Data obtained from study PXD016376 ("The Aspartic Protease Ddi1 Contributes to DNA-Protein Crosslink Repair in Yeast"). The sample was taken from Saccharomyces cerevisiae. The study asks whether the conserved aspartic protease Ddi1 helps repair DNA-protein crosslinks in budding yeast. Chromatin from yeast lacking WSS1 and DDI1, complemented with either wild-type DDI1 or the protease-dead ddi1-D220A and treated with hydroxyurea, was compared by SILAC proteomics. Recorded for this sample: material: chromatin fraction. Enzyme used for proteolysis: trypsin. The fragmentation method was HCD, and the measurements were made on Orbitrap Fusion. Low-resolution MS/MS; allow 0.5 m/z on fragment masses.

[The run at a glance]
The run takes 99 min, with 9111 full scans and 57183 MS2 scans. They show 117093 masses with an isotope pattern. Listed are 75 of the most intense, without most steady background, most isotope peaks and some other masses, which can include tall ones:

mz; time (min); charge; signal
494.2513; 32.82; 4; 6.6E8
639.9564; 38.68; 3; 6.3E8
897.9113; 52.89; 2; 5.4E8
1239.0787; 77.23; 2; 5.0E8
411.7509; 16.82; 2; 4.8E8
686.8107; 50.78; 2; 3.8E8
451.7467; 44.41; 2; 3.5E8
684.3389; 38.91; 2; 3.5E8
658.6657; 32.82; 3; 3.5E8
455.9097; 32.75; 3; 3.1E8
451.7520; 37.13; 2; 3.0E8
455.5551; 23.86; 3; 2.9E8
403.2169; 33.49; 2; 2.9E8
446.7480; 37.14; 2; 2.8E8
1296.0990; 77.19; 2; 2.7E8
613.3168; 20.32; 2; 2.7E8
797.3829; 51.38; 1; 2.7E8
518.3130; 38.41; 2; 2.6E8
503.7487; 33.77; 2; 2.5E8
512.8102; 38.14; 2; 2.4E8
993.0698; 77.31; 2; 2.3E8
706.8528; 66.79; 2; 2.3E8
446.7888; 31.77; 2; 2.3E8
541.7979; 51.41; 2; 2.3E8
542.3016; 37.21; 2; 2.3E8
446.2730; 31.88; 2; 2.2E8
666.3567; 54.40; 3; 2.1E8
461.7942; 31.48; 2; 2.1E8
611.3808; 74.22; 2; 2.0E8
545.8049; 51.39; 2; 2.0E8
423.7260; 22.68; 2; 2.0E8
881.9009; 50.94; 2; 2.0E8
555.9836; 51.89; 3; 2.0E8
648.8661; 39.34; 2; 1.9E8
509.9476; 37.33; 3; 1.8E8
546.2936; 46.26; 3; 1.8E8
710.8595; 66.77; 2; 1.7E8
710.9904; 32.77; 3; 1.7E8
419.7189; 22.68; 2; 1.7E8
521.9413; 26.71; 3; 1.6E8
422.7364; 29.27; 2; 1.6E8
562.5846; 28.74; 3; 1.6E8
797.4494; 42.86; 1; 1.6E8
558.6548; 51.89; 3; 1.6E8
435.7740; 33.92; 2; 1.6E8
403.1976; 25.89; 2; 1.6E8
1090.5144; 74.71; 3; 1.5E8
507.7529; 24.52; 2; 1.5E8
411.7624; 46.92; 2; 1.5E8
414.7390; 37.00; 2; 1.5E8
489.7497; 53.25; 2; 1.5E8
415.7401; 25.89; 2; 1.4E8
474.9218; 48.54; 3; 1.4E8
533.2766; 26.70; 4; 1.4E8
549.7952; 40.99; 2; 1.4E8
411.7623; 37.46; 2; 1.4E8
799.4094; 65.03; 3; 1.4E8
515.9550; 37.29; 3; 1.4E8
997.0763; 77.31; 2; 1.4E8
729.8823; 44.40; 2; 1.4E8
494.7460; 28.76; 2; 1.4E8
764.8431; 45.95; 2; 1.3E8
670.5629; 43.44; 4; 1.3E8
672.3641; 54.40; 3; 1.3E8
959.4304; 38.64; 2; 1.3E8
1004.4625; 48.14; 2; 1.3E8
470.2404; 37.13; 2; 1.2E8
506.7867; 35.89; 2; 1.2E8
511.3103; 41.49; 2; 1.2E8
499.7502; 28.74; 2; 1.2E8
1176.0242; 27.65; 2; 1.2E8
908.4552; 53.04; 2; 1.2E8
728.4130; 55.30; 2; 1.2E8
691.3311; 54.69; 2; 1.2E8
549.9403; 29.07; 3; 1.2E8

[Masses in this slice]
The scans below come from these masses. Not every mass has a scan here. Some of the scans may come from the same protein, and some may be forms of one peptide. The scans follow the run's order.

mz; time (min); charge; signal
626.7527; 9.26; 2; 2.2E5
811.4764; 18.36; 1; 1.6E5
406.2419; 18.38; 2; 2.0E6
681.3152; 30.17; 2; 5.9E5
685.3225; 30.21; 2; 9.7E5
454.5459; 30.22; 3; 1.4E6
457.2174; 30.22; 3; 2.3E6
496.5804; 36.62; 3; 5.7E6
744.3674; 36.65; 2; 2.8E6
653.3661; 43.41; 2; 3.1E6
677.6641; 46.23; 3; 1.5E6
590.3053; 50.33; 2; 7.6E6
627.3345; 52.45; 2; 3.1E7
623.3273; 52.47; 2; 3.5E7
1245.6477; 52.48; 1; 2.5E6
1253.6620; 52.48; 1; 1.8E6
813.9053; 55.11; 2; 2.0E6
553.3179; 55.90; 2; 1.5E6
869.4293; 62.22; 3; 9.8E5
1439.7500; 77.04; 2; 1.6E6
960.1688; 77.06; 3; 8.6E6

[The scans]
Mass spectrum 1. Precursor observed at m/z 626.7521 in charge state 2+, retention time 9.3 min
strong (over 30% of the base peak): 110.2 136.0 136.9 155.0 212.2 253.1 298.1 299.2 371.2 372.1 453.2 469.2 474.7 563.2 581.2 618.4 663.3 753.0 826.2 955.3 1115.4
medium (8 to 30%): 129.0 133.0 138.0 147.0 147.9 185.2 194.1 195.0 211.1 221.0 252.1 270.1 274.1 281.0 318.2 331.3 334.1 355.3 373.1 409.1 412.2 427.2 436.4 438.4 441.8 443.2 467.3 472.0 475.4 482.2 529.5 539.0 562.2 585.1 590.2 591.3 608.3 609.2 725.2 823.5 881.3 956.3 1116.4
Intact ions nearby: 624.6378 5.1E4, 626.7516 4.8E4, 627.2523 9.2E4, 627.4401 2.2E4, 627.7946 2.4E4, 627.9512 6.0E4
Assignments:
155.0 → y1 +K(+8.01)
212.2 → y2 +G
372.1 → y3 +C(+57.02)
663.3 → y5 +YQ
826.2 → y6 +Y
955.3 → y7 +E
1115.4 → y8 +C(+57.02)
298.1 → b2 +HC(+57.02)
427.2 → b3 +E
590.2 → b4 +Y
753.0 → b5 +Y
881.3 → b6 +Q
136.9 → y1-H2O
194.1 → y2-H2O
409.1 → b3-H2O
270.1 → a2
136.0 → immonium Y
373.1 → y3 iso1
956.3 → y7 iso1
1116.4 → y8 iso1
Candidate peptides: {"HC(+57.02)EYYQC(+57.02)GK(+8.01)": 0.99}

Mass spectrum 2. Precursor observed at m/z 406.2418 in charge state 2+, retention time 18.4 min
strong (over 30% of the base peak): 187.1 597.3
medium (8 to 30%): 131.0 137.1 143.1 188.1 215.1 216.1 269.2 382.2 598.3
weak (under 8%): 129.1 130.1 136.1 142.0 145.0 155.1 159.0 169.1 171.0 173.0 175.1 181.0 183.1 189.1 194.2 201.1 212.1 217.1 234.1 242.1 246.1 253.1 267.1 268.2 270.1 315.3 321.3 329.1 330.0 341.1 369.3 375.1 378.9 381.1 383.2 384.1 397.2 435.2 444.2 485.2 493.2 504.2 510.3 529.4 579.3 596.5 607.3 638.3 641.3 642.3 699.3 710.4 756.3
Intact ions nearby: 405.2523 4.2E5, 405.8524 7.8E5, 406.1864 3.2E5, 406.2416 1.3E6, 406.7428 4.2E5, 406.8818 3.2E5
Assignments:
155.1 → y1 +K(+8.01)
212.1 → y2 +G
269.2 → y3 +G
382.2 → y4 +I
510.3 → y5 +Q
597.3 → y6 +S
710.4 → y7 +L
215.1 → b2 +TL
137.1 → y1-H2O
493.2 → y5-NH3
579.3 → y6-H2O
187.1 → a2
383.2 → y4 iso1
598.3 → y6 iso1
Candidate peptides: {"TLSQIGGK(+8.01)": 0.99}

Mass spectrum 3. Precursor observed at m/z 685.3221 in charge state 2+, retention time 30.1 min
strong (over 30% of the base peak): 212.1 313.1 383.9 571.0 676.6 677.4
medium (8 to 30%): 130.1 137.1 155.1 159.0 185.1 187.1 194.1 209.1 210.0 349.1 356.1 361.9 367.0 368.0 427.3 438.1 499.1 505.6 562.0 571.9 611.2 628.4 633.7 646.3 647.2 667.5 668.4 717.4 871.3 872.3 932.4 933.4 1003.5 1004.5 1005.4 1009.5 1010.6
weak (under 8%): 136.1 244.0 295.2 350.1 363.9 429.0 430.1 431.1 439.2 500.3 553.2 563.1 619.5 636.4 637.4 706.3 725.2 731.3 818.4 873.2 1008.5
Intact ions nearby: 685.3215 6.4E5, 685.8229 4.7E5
Assignments:
155.1 → y1 +K(+8.01)
212.1 → y2 +G
313.1 → y3 +T
499.1 → y4 +W
646.3 → y5 +F
717.4 → y6 +A
818.4 → y7 +T
932.4 → y8 +N
1003.5 → y9 +A
571.0 → y10(2+) +H
367.0 → b3 +NDH
438.1 → b4 +A
871.3 → b8
137.1 → y1-H2O
194.1 → y2-H2O
295.2 → y3-H2O
349.1 → b3-H2O
706.3 → b7-H2O
628.4 → y11(2+) or y5-H2O
676.6 → precursor-H2O(2+)
159.0 → immonium W
500.3 → y4 iso1
1004.5 → y9 iso1
Candidate peptides: {"NDHANTAFWTGK(+8.01)": 0.99}

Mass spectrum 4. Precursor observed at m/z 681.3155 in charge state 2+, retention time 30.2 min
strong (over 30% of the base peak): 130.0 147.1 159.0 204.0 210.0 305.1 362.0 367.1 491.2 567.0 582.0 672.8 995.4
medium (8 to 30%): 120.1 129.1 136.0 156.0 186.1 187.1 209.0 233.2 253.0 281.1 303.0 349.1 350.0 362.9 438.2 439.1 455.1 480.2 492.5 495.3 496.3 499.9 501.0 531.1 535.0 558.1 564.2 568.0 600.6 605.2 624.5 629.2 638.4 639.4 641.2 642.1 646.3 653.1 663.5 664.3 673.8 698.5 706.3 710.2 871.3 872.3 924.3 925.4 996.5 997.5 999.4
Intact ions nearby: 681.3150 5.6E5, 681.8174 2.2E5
Compared with scan 3, this peptide measures about 8.01 Da lighter. Recurring here: that scan's b3, b4 and b8. Moved by the same mass: that scan's y1 to 147.1, y2 to 204.0, y3 to 305.1, y4 to 491.2, y8 to 924.3.
Assignments:
147.1 → y1 +K
204.0 → y2 +G
305.1 → y3 +T
491.2 → y4 +W
924.3 → y8
995.4 → y9 +A
567.0 → y10(2+) +H
367.1 → b3 +NDH
438.2 → b4 +A
653.1 → b6 +NT
871.3 → b8 +AF
129.1 → y1-H2O
130.0 → y1-NH3
186.1 → y2-H2O
187.1 → y2-NH3
349.1 → b3-H2O
535.0 → b5-NH3
706.3 → b7-H2O
120.1 → immonium F
159.0 → immonium W
925.4 → y8 iso1
996.5 → y9 iso1
Candidate peptides: {"NDHANTAFWTGK": 0.99}

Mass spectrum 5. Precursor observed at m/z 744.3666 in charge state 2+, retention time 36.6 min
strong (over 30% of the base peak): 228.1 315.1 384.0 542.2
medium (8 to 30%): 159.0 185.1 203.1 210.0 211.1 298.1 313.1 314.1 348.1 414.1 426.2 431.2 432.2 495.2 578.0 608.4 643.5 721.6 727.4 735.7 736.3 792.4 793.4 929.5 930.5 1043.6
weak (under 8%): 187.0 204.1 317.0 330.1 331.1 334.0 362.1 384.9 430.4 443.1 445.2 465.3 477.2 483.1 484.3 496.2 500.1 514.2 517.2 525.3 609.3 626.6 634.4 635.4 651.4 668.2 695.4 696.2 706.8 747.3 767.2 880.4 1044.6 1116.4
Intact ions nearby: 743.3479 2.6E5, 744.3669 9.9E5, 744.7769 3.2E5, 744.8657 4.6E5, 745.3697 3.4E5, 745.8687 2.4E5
Assignments:
185.1 → y1 +R(+10.01)
348.1 → y2 +Y
495.2 → y3 +F
608.4 → y4 +I
721.6 → y5 +L
792.4 → y6 +A
929.5 → y7 +H
465.3 → y7(2+)
1043.6 → y8 +N
203.1 → b2 +SD
317.0 → b3 +N
445.2 → b4 +Q
696.2 → b6 +NH
767.2 → b7 +A
384.0 → b7(2+)
880.4 → b8 +L
330.1 → y2-H2O
331.1 → y2-NH3
477.2 → y3-H2O
542.2 → b5-NH3
668.2 → a6
643.5 → y10(2+) or b11-H2O(2+)
736.3 → precursor-NH3(2+)
496.2 → y3 iso1
609.3 → y4 iso1
793.4 → y6 iso1
1044.6 → y8 iso1
Candidate peptides: {"SDNQNHALIFYR(+10.01)": 0.99}

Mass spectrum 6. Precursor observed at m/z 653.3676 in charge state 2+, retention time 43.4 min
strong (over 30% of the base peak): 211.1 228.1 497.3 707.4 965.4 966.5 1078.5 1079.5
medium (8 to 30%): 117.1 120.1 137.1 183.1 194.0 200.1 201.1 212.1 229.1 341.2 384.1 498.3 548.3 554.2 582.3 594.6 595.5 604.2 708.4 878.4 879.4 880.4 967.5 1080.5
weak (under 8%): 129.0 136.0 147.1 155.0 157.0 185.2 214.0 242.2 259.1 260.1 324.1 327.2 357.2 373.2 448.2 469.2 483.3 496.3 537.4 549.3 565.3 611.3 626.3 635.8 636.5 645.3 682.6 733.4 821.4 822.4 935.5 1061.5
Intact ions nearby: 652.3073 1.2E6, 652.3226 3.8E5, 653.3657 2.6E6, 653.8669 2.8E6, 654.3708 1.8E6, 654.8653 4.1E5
Assignments:
155.0 → y1 +K(+8.01)
212.1 → y2 +G
327.2 → y3 +D
384.1 → y4 +G
497.3 → y5 +L
707.4 → y7 +PI
821.4 → y8 +N
878.4 → y9 +G
965.4 → y10 +S
483.3 → y10(2+)
1078.5 → y11 +L
228.1 → b2 +VQ
341.2 → b3 +L
137.1 → y1-H2O
194.0 → y2-H2O
1061.5 → y11-NH3
211.1 → b2-NH3
324.1 → b3-NH3
582.3 → b6-NH3
200.1 → a2
498.3 → y5 iso1
Candidate peptides: {"VQLSGNPILGDGK(+8.01)": 0.99}

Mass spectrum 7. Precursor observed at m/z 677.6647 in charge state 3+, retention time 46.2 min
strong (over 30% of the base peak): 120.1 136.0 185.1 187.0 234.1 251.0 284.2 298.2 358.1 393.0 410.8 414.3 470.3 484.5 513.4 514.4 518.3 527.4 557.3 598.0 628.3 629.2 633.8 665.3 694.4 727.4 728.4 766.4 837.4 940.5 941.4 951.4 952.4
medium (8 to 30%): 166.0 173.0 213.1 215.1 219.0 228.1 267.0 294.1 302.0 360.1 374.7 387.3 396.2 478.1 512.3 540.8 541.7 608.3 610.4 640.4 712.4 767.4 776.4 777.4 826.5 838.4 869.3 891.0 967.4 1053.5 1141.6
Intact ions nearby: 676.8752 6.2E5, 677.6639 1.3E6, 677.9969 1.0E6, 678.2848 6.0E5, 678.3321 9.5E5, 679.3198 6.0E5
Assignments:
185.1 → y1 +R(+10.01)
387.3 → y3 +TT
518.3 → y4 +M
665.3 → y5 +F
766.4 → y6 +T
837.4 → y7 +A
951.4 → y8 +N
712.4 → y12(2+)
891.0 → y15(2+) +YGH
251.0 → b2 +LH
414.3 → b3 +Y
608.3 → b5 +GH
410.8 → b7(2+) +PD
967.4 → b8 +F
484.5 → b8(2+)
540.8 → b9(2+) +I
598.0 → b10(2+) +N
633.8 → b11(2+) +A
396.2 → b3-H2O
120.1 → immonium F
136.0 → immonium Y
767.4 → y6 iso1
838.4 → y7 iso1
952.4 → y8 iso1
Candidate peptides: {"LHYGHPDFINATFMTTR(+10.01)": 0.99}

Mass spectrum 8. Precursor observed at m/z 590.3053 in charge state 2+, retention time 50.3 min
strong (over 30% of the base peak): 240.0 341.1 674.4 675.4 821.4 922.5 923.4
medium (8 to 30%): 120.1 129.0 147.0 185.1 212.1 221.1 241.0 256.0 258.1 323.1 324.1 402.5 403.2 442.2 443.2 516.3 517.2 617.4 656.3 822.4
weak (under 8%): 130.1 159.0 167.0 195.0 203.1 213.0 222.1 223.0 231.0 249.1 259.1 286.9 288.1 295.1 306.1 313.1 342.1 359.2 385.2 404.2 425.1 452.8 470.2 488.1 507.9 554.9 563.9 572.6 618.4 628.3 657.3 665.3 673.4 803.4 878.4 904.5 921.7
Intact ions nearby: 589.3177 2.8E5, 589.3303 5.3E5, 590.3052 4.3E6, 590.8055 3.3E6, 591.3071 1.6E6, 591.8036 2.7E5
Assignments:
185.1 → y1 +R(+10.01)
256.0 → y2 +A
403.2 → y3 +F
516.3 → y4 +L
617.4 → y5 +T
674.4 → y6 +G
821.4 → y7 +F
922.5 → y8 +T
258.1 → b2 +EQ
359.2 → b3 +T
385.2 → y3-H2O
656.3 → y6-H2O
803.4 → y7-H2O
904.5 → y8-H2O
240.0 → b2-H2O
341.1 → b3-H2O
488.1 → b4-H2O
120.1 → immonium F
404.2 → y3 iso1
517.2 → y4 iso1
618.4 → y5 iso1
675.4 → y6 iso1
822.4 → y7 iso1
923.4 → y8 iso1
Candidate peptides: {"EQTFGTLFAR(+10.01)": 0.99}

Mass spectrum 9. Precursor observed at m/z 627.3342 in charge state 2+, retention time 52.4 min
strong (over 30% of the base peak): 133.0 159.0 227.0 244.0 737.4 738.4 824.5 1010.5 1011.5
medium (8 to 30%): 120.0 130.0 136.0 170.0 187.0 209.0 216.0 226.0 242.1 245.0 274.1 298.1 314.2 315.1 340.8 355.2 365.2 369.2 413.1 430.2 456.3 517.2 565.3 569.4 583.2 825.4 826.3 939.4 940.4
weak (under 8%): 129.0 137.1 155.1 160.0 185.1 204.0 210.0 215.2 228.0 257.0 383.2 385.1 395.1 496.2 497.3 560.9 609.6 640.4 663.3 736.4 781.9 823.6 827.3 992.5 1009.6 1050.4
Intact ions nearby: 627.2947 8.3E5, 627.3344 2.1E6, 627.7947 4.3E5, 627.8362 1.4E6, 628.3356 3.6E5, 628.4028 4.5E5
Assignments:
155.1 → y1 +K(+8.01)
242.1 → y2 +S
355.2 → y3 +L
456.3 → y4 +T
569.4 → y5 +L
640.4 → y6 +A
737.4 → y7 +P
369.2 → y7(2+)
824.5 → y8 +S
1010.5 → y9 +W
244.0 → b2 +DQ
430.2 → b3 +W
517.2 → b4 +S
992.5 → y9-H2O
226.0 → b2-H2O
227.0 → b2-NH3
216.0 → a2
413.1 → b3-NH3 or y8(2+)
159.0 → immonium W
738.4 → y7 iso1
825.4 → y8 iso1
1011.5 → y9 iso1
Candidate peptides: {"DQWSPALTLSK(+8.01)": 0.99}

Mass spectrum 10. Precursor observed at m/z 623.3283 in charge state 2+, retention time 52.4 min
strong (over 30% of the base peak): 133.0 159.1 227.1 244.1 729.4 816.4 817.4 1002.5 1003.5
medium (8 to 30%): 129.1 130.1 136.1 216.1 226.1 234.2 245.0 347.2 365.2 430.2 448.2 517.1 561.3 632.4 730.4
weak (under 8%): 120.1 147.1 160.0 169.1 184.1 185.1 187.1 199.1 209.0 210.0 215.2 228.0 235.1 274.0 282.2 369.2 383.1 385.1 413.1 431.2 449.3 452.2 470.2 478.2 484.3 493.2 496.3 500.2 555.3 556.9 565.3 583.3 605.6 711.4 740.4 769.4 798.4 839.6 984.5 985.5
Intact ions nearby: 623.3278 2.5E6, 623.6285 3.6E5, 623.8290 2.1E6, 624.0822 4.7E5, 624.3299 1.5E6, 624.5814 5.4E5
Against scan 9, the neutral mass is about 8.01 Da lighter. Shared peaks include scan 9's b2, b3 and b4. Moved by the same mass: that scan's y1 to 147.1, y2 to 234.2, y3 to 347.2, y4 to 448.2, y5 to 561.3.
Assignments:
147.1 → y1 +K
234.2 → y2 +S
347.2 → y3 +L
448.2 → y4 +T
561.3 → y5 +L
632.4 → y6 +A
729.4 → y7 +P
365.2 → y7(2+)
816.4 → y8 +S
1002.5 → y9 +W
244.1 → b2 +DQ
430.2 → b3 +W
517.1 → b4 +S
129.1 → y1-H2O
130.1 → y1-NH3
711.4 → y7-H2O
226.1 → b2-H2O
227.1 → b2-NH3
413.1 → b3-NH3
500.2 → b4-NH3
216.1 → a2 or y2-H2O
159.1 → immonium W
449.3 → y4 iso1
730.4 → y7 iso1
817.4 → y8 iso1
1003.5 → y9 iso1
Candidate peptides: {"DQWSPALTLSK": 0.99}

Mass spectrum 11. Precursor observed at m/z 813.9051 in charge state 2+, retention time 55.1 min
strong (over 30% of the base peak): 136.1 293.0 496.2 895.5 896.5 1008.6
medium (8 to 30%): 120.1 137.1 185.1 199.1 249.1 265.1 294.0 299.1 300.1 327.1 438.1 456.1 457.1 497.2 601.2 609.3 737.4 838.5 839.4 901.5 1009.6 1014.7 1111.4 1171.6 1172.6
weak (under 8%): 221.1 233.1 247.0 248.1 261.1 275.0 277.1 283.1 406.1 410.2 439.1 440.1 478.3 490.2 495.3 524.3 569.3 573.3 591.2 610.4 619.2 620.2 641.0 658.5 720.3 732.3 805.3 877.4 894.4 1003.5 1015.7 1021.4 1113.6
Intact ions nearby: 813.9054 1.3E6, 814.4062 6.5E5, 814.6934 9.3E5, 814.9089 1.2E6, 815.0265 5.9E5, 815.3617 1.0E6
Assignments:
185.1 → y1 +R(+10.01)
300.1 → y2 +D
496.2 → y4 +PV
609.3 → y5 +L
737.4 → y6 +Q
838.5 → y7 +T
895.5 → y8 +G
1008.6 → y9 +L
1171.6 → y10 +Y
293.0 → b2 +EY
456.1 → b3 +Y
619.2 → b4 +Y
732.3 → b5 +L
283.1 → y2-NH3
478.3 → y4-H2O
877.4 → y8-H2O
275.0 → b2-H2O
438.1 → b3-H2O
601.2 → b4-H2O
1113.6 → b9-H2O
265.1 → a2
136.1 → immonium Y
457.1 → b3 iso1
497.2 → y4 iso1
610.4 → y5 iso1
839.4 → y7 iso1
896.5 → y8 iso1
1009.6 → y9 iso1
1172.6 → y10 iso1
Candidate peptides: {"EYYYLGTQLPVDR(+10.01)": 0.99}

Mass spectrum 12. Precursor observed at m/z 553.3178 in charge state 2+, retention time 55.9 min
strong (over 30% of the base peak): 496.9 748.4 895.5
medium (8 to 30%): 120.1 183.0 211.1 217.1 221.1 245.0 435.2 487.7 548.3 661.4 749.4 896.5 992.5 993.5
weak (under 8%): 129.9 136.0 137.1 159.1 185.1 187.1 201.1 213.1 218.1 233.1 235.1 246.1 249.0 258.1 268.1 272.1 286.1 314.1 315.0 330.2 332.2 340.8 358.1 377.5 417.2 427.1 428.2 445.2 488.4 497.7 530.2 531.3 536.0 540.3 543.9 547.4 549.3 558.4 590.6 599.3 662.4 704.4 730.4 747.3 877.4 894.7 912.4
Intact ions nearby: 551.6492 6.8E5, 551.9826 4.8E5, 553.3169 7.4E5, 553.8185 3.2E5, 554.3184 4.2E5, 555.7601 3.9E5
Assignments:
185.1 → y1 +R(+10.01)
272.1 → y2 +S
435.2 → y3 +Y
548.3 → y4 +L
661.4 → y5 +I
748.4 → y6 +S
895.5 → y7 +F
992.5 → y8 +P
496.9 → y8(2+)
211.1 → b2 +IP
358.1 → b3 +F
445.2 → b4 +S
558.4 → b5 +I
531.3 → y4-NH3
730.4 → y6-H2O
877.4 → y7-H2O
487.7 → y8-H2O(2+)
427.1 → b4-H2O
540.3 → b5-H2O
183.0 → a2
330.2 → a3
120.1 → immonium F
136.0 → immonium Y
549.3 → y4 iso1
662.4 → y5 iso1
749.4 → y6 iso1
896.5 → y7 iso1
993.5 → y8 iso1
Candidate peptides: {"IPFSILYSR(+10.01)": 0.99}

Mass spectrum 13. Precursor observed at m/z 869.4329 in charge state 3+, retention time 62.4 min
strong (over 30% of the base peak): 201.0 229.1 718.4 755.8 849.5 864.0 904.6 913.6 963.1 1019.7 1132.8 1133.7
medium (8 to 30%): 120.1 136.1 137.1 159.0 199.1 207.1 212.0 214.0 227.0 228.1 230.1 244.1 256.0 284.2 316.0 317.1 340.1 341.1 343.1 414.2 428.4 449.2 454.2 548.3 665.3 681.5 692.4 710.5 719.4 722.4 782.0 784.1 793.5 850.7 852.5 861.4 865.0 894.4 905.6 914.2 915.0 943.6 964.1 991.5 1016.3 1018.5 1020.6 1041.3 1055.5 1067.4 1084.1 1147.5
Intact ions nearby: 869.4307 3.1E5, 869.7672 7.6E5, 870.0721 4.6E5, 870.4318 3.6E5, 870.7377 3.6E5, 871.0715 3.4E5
Assignments:
284.2 → y2 +EK(+8.01)
199.1 → y3(2+) +L
692.4 → y5 +R(+10.01)E
991.5 → y8 +GLE
710.5 → y13(2+)
784.1 → y14(2+) +F
849.5 → y15(2+) +M
913.6 → y16(2+) +Q
963.1 → y17(2+) +V
1019.7 → y18(2+) +I
1084.1 → y19(2+) +E
1132.8 → y20(2+) +P
755.8 → y20(3+)
793.5 → y21(3+) +N
229.1 → b2 +VE
343.1 → b3 +N
1041.3 → b19(2+)
904.6 → y16-H2O(2+)
665.3 → b6-NH3
201.0 → a2
120.1 → immonium F
Candidate peptides: {"VENPEIVQMFGGNAEGLER(+10.01)ELEK(+8.01)": 0.99}

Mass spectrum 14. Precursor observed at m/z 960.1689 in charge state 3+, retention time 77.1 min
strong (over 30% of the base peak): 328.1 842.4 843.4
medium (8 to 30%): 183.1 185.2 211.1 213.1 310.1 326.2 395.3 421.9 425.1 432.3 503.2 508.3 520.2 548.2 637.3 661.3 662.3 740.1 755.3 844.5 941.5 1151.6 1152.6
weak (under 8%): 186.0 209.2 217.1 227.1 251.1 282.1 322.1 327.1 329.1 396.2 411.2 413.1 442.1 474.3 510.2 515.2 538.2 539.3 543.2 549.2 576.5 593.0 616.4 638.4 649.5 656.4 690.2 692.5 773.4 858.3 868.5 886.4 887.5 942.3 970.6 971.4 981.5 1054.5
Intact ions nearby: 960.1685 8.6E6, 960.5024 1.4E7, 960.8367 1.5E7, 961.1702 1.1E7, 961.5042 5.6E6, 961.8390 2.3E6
Assignments:
432.3 → y3 +HIY
503.2 → y4 +A
616.4 → y5 +I
842.4 → y7 +PE
421.9 → y7(2+)
941.5 → y8 +V
1054.5 → y9 +L
1151.6 → y10 +P
576.5 → y10(2+)
740.1 → y13(2+) +PDD
213.1 → b2 +VL
326.2 → b3 +L
413.1 → b4 +S
773.4 → b7 +IC(+57.02)S
886.4 → b8 +L
395.3 → b4-H2O
508.3 → b5-H2O
755.3 → b7-H2O
868.5 → b8-H2O
981.5 → b9-H2O
185.2 → a2
843.4 → y7 iso1
942.3 → y8 iso1
1152.6 → y10 iso1
Candidate peptides: {"VLLSIC(+57.02)SLLTDANPDDPLVPEIAHIY": 0.99}

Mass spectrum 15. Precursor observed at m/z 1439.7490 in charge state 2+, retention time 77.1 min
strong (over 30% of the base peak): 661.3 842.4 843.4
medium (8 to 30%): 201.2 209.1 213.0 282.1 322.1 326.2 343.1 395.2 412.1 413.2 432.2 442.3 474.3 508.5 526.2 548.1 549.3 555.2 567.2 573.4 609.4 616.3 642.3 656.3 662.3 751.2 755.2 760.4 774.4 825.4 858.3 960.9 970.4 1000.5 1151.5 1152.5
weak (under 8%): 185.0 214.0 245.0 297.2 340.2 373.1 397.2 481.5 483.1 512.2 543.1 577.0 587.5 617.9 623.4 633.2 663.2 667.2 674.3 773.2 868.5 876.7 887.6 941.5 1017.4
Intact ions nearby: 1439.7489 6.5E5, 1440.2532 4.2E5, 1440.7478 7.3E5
Same neutral mass as scan 14, at another charge and at about the same time. Recurring here: that scan's b2, b3, b4, y3, y5, y7, y8 and y10.
Assignments:
432.2 → y3 +HIY
616.3 → y5 +IA
842.4 → y7 +PE
941.5 → y8 +V
1151.5 → y10 +PL
213.0 → b2 +VL
326.2 → b3 +L
413.2 → b4 +S
526.2 → b5 +I
395.2 → b4-H2O
868.5 → b8-H2O
185.0 → a2
843.4 → y7 iso1
1152.5 → y10 iso1
Candidate peptides: {"VLLSIC(+57.02)SLLTDANPDDPLVPEIAHIY": 0.90}

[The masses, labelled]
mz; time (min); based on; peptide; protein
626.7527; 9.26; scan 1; HC(+57.02)EYYQC(+57.02)GK(+8.01); FKS1 (or a close relative)
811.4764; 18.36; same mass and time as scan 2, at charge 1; TLSQIGGK(+8.01); FKS1
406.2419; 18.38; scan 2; TLSQIGGK(+8.01); FKS1
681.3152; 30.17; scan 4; NDHANTAFWTGK; FKS1 (or a close relative)
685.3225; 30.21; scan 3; NDHANTAFWTGK(+8.01); FKS1 (or a close relative)
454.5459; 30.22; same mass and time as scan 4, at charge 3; NDHANTAFWTGK; FKS1 (or a close relative)
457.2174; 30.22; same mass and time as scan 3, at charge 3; NDHANTAFWTGK(+8.01); FKS1 (or a close relative)
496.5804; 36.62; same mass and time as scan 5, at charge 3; SDNQNHALIFYR(+10.01); FKS1 (or a close relative)
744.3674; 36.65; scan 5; SDNQNHALIFYR(+10.01); FKS1 (or a close relative)
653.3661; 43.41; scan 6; VQLSGNPILGDGK(+8.01); FKS1 (or a close relative)
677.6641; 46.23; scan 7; LHYGHPDFINATFMTTR(+10.01); FKS1 (or a close relative)
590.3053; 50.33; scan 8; EQTFGTLFAR(+10.01); FKS1 (or a close relative)
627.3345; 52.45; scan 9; DQWSPALTLSK(+8.01); UBC4 (or a close relative)
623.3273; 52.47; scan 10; DQWSPALTLSK; UBC4 (or a close relative)
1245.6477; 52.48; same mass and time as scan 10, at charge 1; DQWSPALTLSK; UBC4 (or a close relative)
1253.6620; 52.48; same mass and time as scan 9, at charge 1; DQWSPALTLSK(+8.01); UBC4 (or a close relative)
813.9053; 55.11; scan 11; EYYYLGTQLPVDR(+10.01); FKS1
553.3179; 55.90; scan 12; IPFSILYSR(+10.01); FKS1 (or a close relative)
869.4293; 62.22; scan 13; VENPEIVQMFGGNAEGLER(+10.01)ELEK(+8.01); FKS1
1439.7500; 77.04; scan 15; VLLSIC(+57.02)SLLTDANPDDPLVPEIAHIY; UBC4
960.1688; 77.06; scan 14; VLLSIC(+57.02)SLLTDANPDDPLVPEIAHIY; UBC4

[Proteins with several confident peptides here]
- Scans 1, 2, 3, 4, 5, 6, 7, 8, 11, 12 and 13: 10 peptides of 1,3-beta-glucan synthase component FKS1 (FKS1, P38631). These scans cover residues 970-992, 1070-1094, 1173-1207, 1238-1246, 1274-1286, 1436-1444 and 1701-1712 of its 1876 residues. 7 of the peptides could also come from a close relative.
- Scans 9, 10, 14 and 15: 2 peptides of Ubiquitin-conjugating enzyme E2 4 (UBC4, P15731). These scans cover residues 92-128 of its 148 residues. 1 of the peptides could also come from a close relative.